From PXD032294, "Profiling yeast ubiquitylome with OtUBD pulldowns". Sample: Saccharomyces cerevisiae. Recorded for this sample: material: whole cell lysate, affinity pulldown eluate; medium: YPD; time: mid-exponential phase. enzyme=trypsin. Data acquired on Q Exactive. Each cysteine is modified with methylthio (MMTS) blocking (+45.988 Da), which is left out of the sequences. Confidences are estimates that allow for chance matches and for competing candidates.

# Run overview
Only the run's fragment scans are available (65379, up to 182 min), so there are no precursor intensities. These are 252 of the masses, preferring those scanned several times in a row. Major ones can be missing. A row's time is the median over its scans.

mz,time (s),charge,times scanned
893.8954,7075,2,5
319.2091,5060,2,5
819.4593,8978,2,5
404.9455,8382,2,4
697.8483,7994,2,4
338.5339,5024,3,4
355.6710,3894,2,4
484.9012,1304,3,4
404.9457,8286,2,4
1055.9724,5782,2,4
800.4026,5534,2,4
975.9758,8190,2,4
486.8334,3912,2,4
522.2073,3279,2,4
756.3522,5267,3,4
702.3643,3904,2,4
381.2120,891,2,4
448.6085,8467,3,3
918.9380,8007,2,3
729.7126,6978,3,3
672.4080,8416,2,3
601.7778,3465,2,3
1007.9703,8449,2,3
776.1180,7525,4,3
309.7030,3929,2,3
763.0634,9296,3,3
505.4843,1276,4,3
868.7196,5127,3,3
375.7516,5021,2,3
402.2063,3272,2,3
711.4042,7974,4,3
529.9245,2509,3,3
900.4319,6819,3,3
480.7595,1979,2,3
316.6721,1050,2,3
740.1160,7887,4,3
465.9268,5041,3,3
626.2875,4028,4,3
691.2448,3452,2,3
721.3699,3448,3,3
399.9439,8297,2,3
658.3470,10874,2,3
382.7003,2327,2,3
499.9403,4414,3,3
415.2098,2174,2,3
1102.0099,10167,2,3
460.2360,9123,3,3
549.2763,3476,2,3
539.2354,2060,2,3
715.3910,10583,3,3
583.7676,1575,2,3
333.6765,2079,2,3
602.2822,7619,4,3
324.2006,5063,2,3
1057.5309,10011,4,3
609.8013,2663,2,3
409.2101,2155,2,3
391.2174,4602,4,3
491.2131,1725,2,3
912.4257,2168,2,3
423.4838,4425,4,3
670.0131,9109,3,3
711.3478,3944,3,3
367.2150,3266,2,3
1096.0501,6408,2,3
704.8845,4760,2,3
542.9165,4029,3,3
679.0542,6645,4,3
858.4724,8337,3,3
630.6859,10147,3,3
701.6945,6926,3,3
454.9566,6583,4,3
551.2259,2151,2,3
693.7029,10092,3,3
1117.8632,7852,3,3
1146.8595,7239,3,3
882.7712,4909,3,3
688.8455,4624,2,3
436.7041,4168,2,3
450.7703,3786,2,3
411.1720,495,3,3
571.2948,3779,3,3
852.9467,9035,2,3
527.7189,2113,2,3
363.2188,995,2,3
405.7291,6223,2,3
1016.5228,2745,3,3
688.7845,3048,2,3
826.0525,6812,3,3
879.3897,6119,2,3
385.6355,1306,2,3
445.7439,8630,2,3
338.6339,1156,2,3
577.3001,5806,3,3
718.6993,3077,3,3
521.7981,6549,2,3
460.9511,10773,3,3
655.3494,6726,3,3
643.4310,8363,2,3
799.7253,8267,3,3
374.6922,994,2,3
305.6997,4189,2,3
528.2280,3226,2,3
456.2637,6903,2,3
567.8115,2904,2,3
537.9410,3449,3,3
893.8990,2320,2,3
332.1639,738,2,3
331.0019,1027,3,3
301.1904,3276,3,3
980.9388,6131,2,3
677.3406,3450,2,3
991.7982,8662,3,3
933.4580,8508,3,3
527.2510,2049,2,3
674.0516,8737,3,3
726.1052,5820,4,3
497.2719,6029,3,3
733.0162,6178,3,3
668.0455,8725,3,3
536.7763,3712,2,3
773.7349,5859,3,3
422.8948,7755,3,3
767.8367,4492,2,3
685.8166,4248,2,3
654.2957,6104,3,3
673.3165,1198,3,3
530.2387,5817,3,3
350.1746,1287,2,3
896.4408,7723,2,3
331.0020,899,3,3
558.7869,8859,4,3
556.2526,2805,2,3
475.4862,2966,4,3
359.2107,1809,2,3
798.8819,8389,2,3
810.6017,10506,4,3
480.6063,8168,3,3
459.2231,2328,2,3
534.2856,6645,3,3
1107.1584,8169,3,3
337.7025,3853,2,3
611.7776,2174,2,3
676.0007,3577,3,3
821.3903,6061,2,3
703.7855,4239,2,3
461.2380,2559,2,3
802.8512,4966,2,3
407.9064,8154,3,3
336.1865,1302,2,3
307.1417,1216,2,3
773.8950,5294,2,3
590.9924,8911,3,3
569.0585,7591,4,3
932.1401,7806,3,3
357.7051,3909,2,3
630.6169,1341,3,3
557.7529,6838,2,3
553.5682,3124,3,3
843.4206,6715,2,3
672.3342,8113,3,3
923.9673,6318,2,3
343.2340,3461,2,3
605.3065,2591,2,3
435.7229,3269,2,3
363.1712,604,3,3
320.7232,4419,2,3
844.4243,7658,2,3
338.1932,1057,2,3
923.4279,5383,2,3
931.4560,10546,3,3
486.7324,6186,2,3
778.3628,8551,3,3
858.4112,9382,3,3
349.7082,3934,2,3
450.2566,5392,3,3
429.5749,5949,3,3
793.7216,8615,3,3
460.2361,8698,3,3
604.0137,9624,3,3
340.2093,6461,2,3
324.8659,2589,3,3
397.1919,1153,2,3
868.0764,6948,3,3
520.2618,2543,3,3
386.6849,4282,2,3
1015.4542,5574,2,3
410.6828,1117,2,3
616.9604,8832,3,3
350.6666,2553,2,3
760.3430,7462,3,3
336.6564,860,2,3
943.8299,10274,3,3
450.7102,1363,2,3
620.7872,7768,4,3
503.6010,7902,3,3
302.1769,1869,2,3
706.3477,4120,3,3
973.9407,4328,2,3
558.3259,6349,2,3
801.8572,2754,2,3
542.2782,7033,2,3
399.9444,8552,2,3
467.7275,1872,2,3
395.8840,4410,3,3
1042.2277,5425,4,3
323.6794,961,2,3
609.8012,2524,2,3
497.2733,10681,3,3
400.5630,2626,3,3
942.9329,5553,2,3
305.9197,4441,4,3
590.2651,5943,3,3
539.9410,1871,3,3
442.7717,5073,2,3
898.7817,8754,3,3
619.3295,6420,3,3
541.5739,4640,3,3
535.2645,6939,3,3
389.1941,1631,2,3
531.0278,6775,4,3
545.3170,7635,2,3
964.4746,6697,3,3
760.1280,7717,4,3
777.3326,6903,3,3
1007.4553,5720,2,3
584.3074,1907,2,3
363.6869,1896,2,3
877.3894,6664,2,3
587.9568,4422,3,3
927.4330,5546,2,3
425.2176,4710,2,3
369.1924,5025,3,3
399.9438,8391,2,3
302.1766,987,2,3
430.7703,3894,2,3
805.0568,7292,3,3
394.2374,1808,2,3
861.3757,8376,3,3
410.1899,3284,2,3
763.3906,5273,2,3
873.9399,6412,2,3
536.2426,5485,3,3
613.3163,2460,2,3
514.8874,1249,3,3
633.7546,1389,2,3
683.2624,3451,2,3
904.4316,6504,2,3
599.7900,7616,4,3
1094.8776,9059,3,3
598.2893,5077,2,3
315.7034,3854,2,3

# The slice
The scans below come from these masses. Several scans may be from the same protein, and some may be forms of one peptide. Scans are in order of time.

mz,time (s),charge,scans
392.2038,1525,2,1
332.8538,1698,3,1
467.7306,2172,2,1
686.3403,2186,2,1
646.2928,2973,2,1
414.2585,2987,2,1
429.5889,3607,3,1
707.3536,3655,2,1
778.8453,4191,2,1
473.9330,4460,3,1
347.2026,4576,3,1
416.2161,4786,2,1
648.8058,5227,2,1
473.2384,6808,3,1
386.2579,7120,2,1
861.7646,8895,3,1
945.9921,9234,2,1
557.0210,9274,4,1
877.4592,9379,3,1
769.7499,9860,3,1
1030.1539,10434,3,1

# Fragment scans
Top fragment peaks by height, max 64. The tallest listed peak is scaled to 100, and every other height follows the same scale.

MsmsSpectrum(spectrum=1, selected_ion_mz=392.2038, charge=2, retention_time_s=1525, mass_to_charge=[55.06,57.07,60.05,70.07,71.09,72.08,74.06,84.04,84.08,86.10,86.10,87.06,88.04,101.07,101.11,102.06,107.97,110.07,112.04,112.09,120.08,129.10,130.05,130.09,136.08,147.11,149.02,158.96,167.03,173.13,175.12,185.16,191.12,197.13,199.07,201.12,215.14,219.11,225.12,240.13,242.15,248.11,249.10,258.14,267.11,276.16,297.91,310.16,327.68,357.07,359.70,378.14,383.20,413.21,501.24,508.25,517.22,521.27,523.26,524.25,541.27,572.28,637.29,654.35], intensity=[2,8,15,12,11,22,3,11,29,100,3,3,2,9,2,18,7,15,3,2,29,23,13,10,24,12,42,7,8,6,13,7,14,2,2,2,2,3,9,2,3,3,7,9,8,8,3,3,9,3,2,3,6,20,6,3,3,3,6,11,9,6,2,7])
Assignment: not identified

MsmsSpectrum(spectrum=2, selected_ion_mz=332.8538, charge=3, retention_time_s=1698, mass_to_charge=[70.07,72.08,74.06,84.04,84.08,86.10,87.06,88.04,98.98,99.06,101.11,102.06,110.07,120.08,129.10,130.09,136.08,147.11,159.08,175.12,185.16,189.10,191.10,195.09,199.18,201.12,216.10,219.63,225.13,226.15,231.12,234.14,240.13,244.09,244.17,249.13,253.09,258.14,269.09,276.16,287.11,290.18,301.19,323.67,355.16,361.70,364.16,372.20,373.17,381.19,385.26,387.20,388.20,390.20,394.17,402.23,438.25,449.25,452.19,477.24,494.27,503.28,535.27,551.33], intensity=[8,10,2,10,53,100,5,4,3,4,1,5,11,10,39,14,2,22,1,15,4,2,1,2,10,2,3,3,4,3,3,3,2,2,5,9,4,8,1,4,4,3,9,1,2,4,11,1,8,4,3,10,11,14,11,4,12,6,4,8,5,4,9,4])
Assignment: KHDLINEK 0.99
Annotated peaks: 74.06 y1^2+, 84.04 imm E-H2O, 84.08 imm K-NH3, 86.10 imm L/I, 87.06 imm N, 88.04 imm D, 101.11 a1, 102.06 imm E, 110.07 imm H, 129.10 y1-H2O, 130.09 y1-NH3, 147.11 y1, 191.10 b3^2+, 216.10 internal-NE-CO, 244.09 internal-NE, 249.13 b2-NH3, 253.09 internal-HD, 258.14 y2-H2O, 276.16 y2, 364.16 b3-NH3, 373.17 y3-NH3, 381.19 b3, 390.20 y3, 477.24 b4-NH3, 494.27 b4, 503.28 y4

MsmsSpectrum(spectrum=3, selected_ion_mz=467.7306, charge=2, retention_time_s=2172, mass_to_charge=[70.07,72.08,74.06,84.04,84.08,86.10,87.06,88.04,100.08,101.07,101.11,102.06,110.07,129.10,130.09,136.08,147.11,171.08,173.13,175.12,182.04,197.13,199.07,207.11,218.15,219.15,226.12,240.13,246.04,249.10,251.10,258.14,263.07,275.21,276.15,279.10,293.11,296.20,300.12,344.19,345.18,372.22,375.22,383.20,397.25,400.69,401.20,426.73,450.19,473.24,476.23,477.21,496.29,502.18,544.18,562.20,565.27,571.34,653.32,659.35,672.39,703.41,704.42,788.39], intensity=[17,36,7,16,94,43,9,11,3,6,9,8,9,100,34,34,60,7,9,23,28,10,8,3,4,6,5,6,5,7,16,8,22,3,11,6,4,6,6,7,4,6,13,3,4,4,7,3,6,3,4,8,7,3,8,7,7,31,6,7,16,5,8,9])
Assignment: DM[+15.9949]TPVVEK 0.99
Annotated peaks: 70.07 imm P, 72.08 imm V, 74.06 imm T, 84.04 imm E-H2O, 84.08 imm K-NH3, 88.04 a1, 101.11 imm K, 102.06 imm E, 129.10 y1-H2O, 130.09 y1-NH3, 147.11 y1, 199.07 b2-CH4SO, 258.14 y2-H2O, 263.07 b2, 276.15 y2, 296.20 internal-PVV, 300.12 b3-CH4SO, 375.22 y3, 397.25 internal-TPVV, 571.34 y5, 672.39 y6

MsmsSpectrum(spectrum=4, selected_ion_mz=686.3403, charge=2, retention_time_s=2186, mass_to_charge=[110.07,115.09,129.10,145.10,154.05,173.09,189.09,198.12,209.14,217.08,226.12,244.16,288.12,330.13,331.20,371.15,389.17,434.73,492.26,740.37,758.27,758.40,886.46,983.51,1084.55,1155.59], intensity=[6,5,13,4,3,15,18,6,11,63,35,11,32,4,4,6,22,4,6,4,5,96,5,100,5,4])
Assignment: SEATPQPATSASPK 0.99
Annotated peaks: 129.10 y1-H2O, 145.10 internal-AT-CO, 173.09 internal-AT, 189.09 a2, 198.12 internal-PQ-CO, 217.08 b2, 226.12 internal-PQ, 244.16 y2, 288.12 b3, 331.20 y3, 371.15 b4-H2O, 389.17 b4, 434.73 y9-H2O^2+, 492.26 y10^2+, 758.40 y8, 886.46 y9, 983.51 y10, 1084.55 y11, 1155.59 y12

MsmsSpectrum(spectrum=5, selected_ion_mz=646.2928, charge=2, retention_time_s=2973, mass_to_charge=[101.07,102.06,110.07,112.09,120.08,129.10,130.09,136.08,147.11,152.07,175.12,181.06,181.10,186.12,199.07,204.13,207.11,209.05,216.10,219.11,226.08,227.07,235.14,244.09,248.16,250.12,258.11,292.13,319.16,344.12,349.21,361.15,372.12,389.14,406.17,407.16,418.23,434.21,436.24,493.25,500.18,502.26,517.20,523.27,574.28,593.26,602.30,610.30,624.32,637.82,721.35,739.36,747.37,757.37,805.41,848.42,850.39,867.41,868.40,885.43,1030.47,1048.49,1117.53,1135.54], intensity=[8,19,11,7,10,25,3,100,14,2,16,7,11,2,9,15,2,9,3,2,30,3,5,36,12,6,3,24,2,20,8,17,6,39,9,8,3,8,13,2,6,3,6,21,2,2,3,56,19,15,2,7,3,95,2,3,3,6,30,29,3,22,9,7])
Assignment: ENYQFSSSTTK 0.99
Annotated peaks: 101.07 imm Q, 102.06 a1, 120.08 imm F, 129.10 y1-H2O, 130.09 y1-NH3, 136.08 imm Y, 147.11 y1, 216.10 a2, 226.08 b2-H2O, 227.07 b2-NH3, 244.09 b2, 248.16 y2, 292.13 internal-YQ, 349.21 y3, 389.14 b3-H2O, 406.17 internal-NYQ, 407.16 b3, 418.23 y4-H2O, 434.21 y8-H2O^2+, 436.24 y4, 517.20 b4-H2O, 523.27 y5, 610.30 y6, 739.36 y7-H2O, 757.37 y7, 867.41 y8-H2O, 868.40 y8-NH3, 885.43 y8, 1048.49 y9

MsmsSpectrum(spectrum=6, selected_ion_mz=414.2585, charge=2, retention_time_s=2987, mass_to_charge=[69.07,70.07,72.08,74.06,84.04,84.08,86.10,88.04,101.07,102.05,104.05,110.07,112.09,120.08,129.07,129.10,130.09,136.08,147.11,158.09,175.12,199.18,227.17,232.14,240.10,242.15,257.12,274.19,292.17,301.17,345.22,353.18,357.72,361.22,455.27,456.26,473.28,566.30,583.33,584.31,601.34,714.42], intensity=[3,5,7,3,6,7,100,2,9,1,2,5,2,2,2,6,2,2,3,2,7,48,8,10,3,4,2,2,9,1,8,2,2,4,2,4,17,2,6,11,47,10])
Assignment: IIQQLGR 0.99
Annotated peaks: 84.04 imm Q-NH3, 86.10 imm L/I, 101.07 imm Q, 112.09 imm R-NH3, 158.09 y1-NH3, 175.12 y1, 199.18 a2, 227.17 b2, 232.14 y2, 242.15 internal-IQ, 257.12 internal-QQ, 301.17 y5^2+, 345.22 y3, 357.72 y6^2+, 455.27 y4-H2O, 456.26 y4-NH3, 473.28 y4, 584.31 y5-NH3, 601.34 y5, 714.42 y6

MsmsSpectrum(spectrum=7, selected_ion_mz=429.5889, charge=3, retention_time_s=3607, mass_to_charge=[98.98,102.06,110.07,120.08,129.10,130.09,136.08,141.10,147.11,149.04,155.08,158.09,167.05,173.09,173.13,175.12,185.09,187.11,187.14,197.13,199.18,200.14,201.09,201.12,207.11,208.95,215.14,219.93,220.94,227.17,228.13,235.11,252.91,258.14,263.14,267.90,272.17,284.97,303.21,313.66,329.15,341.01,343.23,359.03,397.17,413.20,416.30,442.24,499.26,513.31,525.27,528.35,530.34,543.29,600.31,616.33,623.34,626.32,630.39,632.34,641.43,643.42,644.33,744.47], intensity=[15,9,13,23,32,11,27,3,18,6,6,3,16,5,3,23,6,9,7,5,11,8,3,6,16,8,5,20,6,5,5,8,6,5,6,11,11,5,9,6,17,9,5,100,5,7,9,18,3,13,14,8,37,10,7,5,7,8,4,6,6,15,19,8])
Assignment: RGDLTTLNLKR 0.99
Annotated peaks: 158.09 y1-NH3, 175.12 y1, 200.14 y3-NH3^2+, 263.14 b5-H2O^2+, 303.21 y2, 313.66 b6-H2O^2+, 329.15 b3, 416.30 y3, 442.24 b4, 513.31 y4-NH3, 525.27 b5-H2O, 530.34 y4, 543.29 b5, 616.33 a6, 626.32 b6-H2O, 643.42 y5, 644.33 b6, 744.47 y6

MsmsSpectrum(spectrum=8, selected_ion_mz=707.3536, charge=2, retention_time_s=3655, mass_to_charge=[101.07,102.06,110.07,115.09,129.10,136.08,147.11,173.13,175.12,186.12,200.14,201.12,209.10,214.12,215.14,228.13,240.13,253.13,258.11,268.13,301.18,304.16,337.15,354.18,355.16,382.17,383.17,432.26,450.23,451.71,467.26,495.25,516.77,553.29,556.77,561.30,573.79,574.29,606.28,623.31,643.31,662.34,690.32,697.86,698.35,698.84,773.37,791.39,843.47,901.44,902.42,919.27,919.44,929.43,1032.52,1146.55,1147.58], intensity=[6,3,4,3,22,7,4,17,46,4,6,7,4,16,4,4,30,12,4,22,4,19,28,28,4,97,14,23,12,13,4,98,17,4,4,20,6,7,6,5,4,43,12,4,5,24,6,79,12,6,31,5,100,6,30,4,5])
Assignment: [-17.0265]-QGVNLQETEKER 0.99
Annotated peaks: 101.07 imm Q, 102.06 imm E, 175.12 y1, 186.12 internal-VN-CO, 200.14 internal-NL-CO, 214.12 internal-VN, 228.13 internal-NL, 240.13 a3, 258.11 internal-QE, 268.13 b3, 304.16 y2, 354.18 a4, 382.17 b4, 432.26 y3, 451.71 y7-NH3^2+, 467.26 a5, 495.25 b5, 516.77 y8^2+, 561.30 y4, 573.79 y9^2+, 574.29 y9^2+ M+1, 606.28 b6-NH3, 623.31 b6, 643.31 y11-NH3^2+, 662.34 y5, 698.84 p-NH3^2+, 773.37 y6-H2O, 791.39 y6, 901.44 y7-H2O, 902.42 y7-NH3, 919.44 y7, 1032.52 y8

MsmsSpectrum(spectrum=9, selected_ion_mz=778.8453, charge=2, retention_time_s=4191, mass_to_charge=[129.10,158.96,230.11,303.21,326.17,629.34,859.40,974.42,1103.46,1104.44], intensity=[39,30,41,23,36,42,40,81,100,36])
Assignment: [-17.0265]-QLTQEDDDYYRK 0.99
Annotated peaks: 129.10 y1-H2O, 230.11 internal-TQ, 303.21 y2, 326.17 b3, 629.34 y4, 859.40 y6, 974.42 y7, 1103.46 y8

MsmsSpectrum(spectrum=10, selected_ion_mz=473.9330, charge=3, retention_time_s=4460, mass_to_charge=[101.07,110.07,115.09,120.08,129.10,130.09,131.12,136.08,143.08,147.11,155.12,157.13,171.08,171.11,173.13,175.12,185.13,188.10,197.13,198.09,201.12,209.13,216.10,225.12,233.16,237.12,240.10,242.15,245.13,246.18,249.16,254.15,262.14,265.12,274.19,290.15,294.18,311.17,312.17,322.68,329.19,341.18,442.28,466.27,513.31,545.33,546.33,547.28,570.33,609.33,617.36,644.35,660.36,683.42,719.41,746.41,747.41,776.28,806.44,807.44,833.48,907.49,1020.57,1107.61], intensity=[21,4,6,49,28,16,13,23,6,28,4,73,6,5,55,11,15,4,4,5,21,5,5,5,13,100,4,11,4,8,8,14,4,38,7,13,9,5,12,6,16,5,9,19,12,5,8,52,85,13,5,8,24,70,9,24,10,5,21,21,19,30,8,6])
Assignment: unassigned

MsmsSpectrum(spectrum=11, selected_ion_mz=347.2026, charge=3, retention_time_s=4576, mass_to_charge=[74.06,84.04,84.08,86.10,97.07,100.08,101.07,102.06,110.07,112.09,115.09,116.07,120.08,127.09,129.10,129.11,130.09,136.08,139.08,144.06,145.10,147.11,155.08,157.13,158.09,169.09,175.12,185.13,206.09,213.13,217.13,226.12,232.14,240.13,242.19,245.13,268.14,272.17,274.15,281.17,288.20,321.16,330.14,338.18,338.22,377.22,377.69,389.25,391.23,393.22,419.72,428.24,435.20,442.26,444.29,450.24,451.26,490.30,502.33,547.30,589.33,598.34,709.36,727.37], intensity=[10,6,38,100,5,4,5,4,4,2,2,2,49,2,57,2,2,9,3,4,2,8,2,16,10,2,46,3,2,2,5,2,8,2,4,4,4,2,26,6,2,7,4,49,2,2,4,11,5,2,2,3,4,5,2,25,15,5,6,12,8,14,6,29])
Assignment: ALKEFIYR 0.99
Annotated peaks: 84.04 imm E-H2O, 84.08 imm K-NH3, 86.10 imm L/I, 102.06 imm E, 112.09 imm R-NH3, 120.08 imm F, 129.11 imm R, 136.08 imm Y, 157.13 a2, 158.09 y1-NH3, 175.12 y1, 185.13 b2, 213.13 b4-NH3^2+, 242.19 internal-LK, 321.16 y2-NH3, 338.18 y2, 419.72 y6-NH3^2+, 428.24 y6^2+, 442.26 b4, 451.26 y3, 589.33 b5, 598.34 y4, 709.36 y5-H2O, 727.37 y5

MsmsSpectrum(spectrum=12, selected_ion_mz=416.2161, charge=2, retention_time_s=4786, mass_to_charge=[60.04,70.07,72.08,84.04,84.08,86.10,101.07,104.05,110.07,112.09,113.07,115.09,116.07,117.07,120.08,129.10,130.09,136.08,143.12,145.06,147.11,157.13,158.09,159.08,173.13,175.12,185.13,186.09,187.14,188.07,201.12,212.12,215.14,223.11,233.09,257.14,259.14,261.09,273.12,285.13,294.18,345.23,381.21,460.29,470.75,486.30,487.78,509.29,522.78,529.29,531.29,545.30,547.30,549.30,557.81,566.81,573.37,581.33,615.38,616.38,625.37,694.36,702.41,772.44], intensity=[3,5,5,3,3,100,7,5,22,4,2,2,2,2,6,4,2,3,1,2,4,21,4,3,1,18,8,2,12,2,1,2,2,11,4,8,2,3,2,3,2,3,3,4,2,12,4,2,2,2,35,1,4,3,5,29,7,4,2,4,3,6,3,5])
Assignment: SYSISFK 0.45 or something else 0.55
Annotated peaks: 60.04 a1, 84.08 imm K-NH3, 86.10 imm L/I, 120.08 imm F, 129.10 y1-H2O, 130.09 y1-NH3, 136.08 imm Y, 147.11 y1, 223.11 a2, 233.09 b2-H2O, 294.18 y2, 381.21 y3, 581.33 y5

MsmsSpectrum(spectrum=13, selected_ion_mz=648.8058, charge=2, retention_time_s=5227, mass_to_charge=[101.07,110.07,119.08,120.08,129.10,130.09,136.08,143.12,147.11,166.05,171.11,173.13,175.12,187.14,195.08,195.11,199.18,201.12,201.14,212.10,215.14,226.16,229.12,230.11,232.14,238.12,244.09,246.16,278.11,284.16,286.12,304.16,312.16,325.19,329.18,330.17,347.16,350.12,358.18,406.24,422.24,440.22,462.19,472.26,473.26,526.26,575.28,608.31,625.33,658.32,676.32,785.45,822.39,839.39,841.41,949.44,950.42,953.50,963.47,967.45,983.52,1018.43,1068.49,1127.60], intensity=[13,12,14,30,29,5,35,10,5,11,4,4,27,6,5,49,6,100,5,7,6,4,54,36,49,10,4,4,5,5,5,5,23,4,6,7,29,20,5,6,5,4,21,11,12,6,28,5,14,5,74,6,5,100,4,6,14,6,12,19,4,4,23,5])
Assignment: DLTQYTLDDGR 0.99
Annotated peaks: 101.07 imm Q, 136.08 imm Y, 175.12 y1, 187.14 internal-LT-CO, 201.12 a2, 212.10 internal-TQ-H2O, 215.14 internal-LT, 229.12 b2, 230.11 internal-TQ, 232.14 y2, 312.16 b3-H2O, 330.17 b3, 347.16 y3, 440.22 b4-H2O, 462.19 y4, 575.28 y5, 658.32 y6-H2O, 676.32 y6, 839.39 y7, 949.44 y8-H2O, 950.42 y8-NH3, 967.45 y8, 1068.49 y9

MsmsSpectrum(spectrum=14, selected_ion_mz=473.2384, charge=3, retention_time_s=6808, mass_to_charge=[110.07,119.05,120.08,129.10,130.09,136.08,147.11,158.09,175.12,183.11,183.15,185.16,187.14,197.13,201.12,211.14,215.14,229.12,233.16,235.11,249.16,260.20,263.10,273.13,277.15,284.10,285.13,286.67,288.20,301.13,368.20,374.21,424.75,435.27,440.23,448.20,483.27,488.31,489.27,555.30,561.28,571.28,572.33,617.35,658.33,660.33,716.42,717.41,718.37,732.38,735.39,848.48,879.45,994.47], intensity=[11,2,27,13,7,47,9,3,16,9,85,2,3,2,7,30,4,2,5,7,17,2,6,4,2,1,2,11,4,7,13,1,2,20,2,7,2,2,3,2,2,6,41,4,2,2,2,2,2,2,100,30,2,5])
Assignment: YLFDFDKVNEK 0.99
Annotated peaks: 120.08 imm F, 129.10 y1-H2O, 130.09 y1-NH3, 136.08 imm Y, 147.11 y1, 249.16 a2, 277.15 b2, 440.23 y7^2+, 489.27 y4, 571.28 y9^2+, 617.35 y5, 732.38 y6, 879.45 y7, 994.47 y8

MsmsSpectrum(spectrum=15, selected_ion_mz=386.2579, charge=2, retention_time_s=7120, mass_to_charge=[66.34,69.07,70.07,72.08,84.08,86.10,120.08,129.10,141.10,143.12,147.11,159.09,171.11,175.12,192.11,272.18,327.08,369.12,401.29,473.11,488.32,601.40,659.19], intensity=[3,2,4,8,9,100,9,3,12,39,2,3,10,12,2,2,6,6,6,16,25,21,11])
Assignment: GLLSIIR 0.75 or GLISLLR 0.15
Annotated peaks, taking the likeliest candidate: 86.10 imm L/I, 143.12 a2, 171.11 b2, 175.12 y1, 401.29 y3, 488.32 y4, 601.40 y5

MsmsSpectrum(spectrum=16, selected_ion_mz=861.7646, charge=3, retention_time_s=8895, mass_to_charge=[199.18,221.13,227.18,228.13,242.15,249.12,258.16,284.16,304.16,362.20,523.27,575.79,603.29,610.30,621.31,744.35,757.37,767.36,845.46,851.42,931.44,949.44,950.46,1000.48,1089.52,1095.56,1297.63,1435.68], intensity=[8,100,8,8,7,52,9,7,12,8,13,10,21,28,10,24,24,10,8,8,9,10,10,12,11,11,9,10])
Compared with scan 5, this peptide measures about 1291.70 Da heavier. The peaks in common include that scan's y5, y6 and y7.
Assignment: TFLSQLNVFNKENYQFSSSTTK 0.90
Annotated peaks: 221.13 a2, 228.13 internal-LN, 242.15 internal-QL, 249.12 b2, 362.20 b3, 523.27 y5, 610.30 y6, 757.37 y7, 767.36 y13^2+

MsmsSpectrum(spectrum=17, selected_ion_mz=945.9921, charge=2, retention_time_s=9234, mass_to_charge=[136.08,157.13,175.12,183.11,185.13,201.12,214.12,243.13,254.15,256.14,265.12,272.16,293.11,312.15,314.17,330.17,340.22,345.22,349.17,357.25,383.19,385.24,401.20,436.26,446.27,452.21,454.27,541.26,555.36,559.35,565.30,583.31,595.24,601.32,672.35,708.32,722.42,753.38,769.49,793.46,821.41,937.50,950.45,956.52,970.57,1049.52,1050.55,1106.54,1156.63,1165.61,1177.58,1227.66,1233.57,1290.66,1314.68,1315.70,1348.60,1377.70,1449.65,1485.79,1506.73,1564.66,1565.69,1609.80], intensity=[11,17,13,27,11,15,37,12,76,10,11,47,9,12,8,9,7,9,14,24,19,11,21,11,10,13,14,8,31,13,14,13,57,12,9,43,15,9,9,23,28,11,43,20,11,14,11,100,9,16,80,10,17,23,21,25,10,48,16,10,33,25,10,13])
Assignment: unidentified

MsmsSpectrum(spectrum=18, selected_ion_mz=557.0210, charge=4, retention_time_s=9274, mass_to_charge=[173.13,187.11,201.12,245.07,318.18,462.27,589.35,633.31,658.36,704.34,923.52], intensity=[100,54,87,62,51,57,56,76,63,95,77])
Assignment: KLECIAEDVEYEVFHVQK 0.60 or something else 0.40
Annotated peaks: 633.31 b5, 658.36 y5, 704.34 b6

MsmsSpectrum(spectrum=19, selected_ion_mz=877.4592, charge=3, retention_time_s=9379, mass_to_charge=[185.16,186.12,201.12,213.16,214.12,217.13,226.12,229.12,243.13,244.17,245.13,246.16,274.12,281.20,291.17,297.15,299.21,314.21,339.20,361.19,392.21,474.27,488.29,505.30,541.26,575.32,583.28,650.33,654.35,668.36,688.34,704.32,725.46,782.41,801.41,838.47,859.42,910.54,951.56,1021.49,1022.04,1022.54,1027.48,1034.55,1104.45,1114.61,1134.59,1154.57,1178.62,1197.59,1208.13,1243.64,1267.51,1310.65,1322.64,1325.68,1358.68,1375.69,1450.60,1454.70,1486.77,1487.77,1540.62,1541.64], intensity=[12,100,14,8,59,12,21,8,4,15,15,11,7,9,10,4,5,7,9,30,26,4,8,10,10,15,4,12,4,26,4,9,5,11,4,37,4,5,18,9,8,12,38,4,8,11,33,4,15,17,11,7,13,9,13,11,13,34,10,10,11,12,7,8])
Assignment: NVFPQLSDLQKDEYLGIYITGSK via the M+2 peak 0.99
Annotated peaks: 186.12 a2, 201.12 internal-LS, 214.12 b2, 217.13 internal-FP-CO, 226.12 internal-PQ, 229.12 internal-DL, 245.13 internal-FP, 291.17 y3, 339.20 internal-PQL, 361.19 b3, 392.21 y4, 505.30 y5, 541.26 internal-PQLSD, 654.35 internal-PQLSDL, 668.36 y6, 838.47 y8, 951.56 y9, 1022.04 y18^2+, 1022.54 y18^2+ M+1, 1114.61 y10, 1134.59 y20^2+, 1208.13 y21^2+, 1358.68 y12, 1486.77 y13, 1487.77 y13 M+1

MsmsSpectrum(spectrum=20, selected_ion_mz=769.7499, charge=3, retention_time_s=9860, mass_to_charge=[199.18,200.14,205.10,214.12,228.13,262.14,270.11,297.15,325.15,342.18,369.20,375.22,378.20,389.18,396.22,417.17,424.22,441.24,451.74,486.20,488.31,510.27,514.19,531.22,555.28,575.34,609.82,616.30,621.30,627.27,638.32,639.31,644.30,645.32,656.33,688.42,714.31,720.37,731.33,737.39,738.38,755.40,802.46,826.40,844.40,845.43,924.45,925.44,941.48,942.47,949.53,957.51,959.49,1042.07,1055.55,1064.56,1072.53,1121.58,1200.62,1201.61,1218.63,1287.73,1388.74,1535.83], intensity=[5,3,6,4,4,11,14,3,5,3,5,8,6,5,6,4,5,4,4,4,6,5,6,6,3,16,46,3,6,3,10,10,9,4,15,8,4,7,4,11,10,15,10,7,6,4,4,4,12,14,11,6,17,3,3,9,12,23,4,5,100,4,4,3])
Assignment: QVNVNTIFGLPGDFNLSLLDK via the M+3 peak 0.99
Annotated peaks: 200.14 a2, 205.10 internal-FG, 214.12 internal-VN, 228.13 b2, 262.14 y2, 270.11 internal-PGD, 325.15 b3-NH3, 342.18 b3, 375.22 y3, 417.17 internal-PGDF, 424.22 b4-NH3, 441.24 b4, 488.31 y4, 531.22 internal-PGDFN, 555.28 b5, 575.34 y5, 609.82 y11^2+, 638.32 b6-H2O, 639.31 b6-NH3, 644.30 internal-PGDFNL, 656.33 b6, 688.42 y6, 802.46 y7, 949.53 y8, 1064.56 y9, 1121.58 y10, 1200.62 y11-H2O, 1201.61 y11-NH3, 1218.63 y11, 1388.74 y13

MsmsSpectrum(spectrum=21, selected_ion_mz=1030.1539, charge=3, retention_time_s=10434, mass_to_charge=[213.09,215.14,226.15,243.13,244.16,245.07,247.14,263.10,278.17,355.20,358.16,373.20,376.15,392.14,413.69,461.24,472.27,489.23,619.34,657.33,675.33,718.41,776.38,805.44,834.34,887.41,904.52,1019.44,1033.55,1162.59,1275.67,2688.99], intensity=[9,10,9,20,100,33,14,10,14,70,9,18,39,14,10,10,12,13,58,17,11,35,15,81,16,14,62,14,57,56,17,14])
Assignment: SVPDYLTEDTTEFDEALEEVSVFVEPK 0.90
Annotated peaks: 213.09 internal-PD, 215.14 internal-LT, 226.15 y2-H2O, 243.13 internal-LE, 244.16 y2, 245.07 internal-ED, 247.14 internal-VF, 263.10 internal-FD, 355.20 y3-H2O, 358.16 internal-EEV, 373.20 y3, 376.15 internal-PDY, 392.14 internal-EFD, 472.27 y4, 489.23 internal-PDYL, 619.34 y5, 675.33 b6, 718.41 y6, 776.38 b7, 805.44 y7, 887.41 b8-H2O, 1033.55 y9, 1162.59 y10, 1275.67 y11

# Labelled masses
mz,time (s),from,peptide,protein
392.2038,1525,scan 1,unlabelled,-
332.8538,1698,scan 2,KHDLINEK,CMP2
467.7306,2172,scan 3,DM[+15.9949]TPVVEK,UBR1
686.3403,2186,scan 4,SEATPQPATSASPK,CMP2
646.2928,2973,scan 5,ENYQFSSSTTK,MUP1
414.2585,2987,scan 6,IIQQLGR,MUP1
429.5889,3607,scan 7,RGDLTTLNLKR,UBR1
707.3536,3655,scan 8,[-17.0265]-QGVNLQETEKER,UBR1
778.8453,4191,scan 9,[-17.0265]-QLTQEDDDYYRK,HPR1
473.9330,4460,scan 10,unlabelled,-
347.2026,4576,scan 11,ALKEFIYR,UBR1
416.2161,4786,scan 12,SYSISFK (only a guess),"UBR1, if the peptide is right"
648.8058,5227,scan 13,DLTQYTLDDGR,CMP2
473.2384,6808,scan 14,YLFDFDKVNEK,HPR1
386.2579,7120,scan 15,GLLSIIR (I or L uncertain),CMP2 (or a close relative)
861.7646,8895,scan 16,TFLSQLNVFNKENYQFSSSTTK,MUP1
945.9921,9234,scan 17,unlabelled,-
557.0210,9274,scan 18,KLECIAEDVEYEVFHVQK (uncertain),"YLR126C, if the peptide is right"
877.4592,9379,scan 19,NVFPQLSDLQKDEYLGIYITGSK via the M+2 peak,YLR126C
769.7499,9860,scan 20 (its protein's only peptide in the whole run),QVNVNTIFGLPGDFNLSLLDK via the M+3 peak,PDC6 (rests on one peptide)
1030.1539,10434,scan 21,SVPDYLTEDTTEFDEALEEVSVFVEPK,UBR1

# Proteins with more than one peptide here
- Scans 2, 4, 13 and 15: 4 peptides of Serine/threonine-protein phosphatase 2B catalytic subunit A2 (CMP2, P14747). These scans cover residues 53-63, 351-357, 478-491 and 564-571 of its 604 residues. 1 of the peptides could also come from a close relative.
- Scans 3, 7, 8, 11 and 21: 5 peptides of E3 ubiquitin-protein ligase UBR1 (UBR1, P19812). These scans cover residues 43-50, 434-441, 939-965, 1156-1167 and 1773-1783 of its 1950 residues. Scan 12 may belong here too.
- Scans 5, 6 and 16: 3 peptides of High-affinity methionine permease (MUP1, P50276). These scans cover residues 6-27 and 364-370 of its 574 residues.
- Scans 9 and 14: 2 peptides of THO complex subunit HPR1 (HPR1, P17629). These scans cover residues 385-396 and 590-600 of its 752 residues.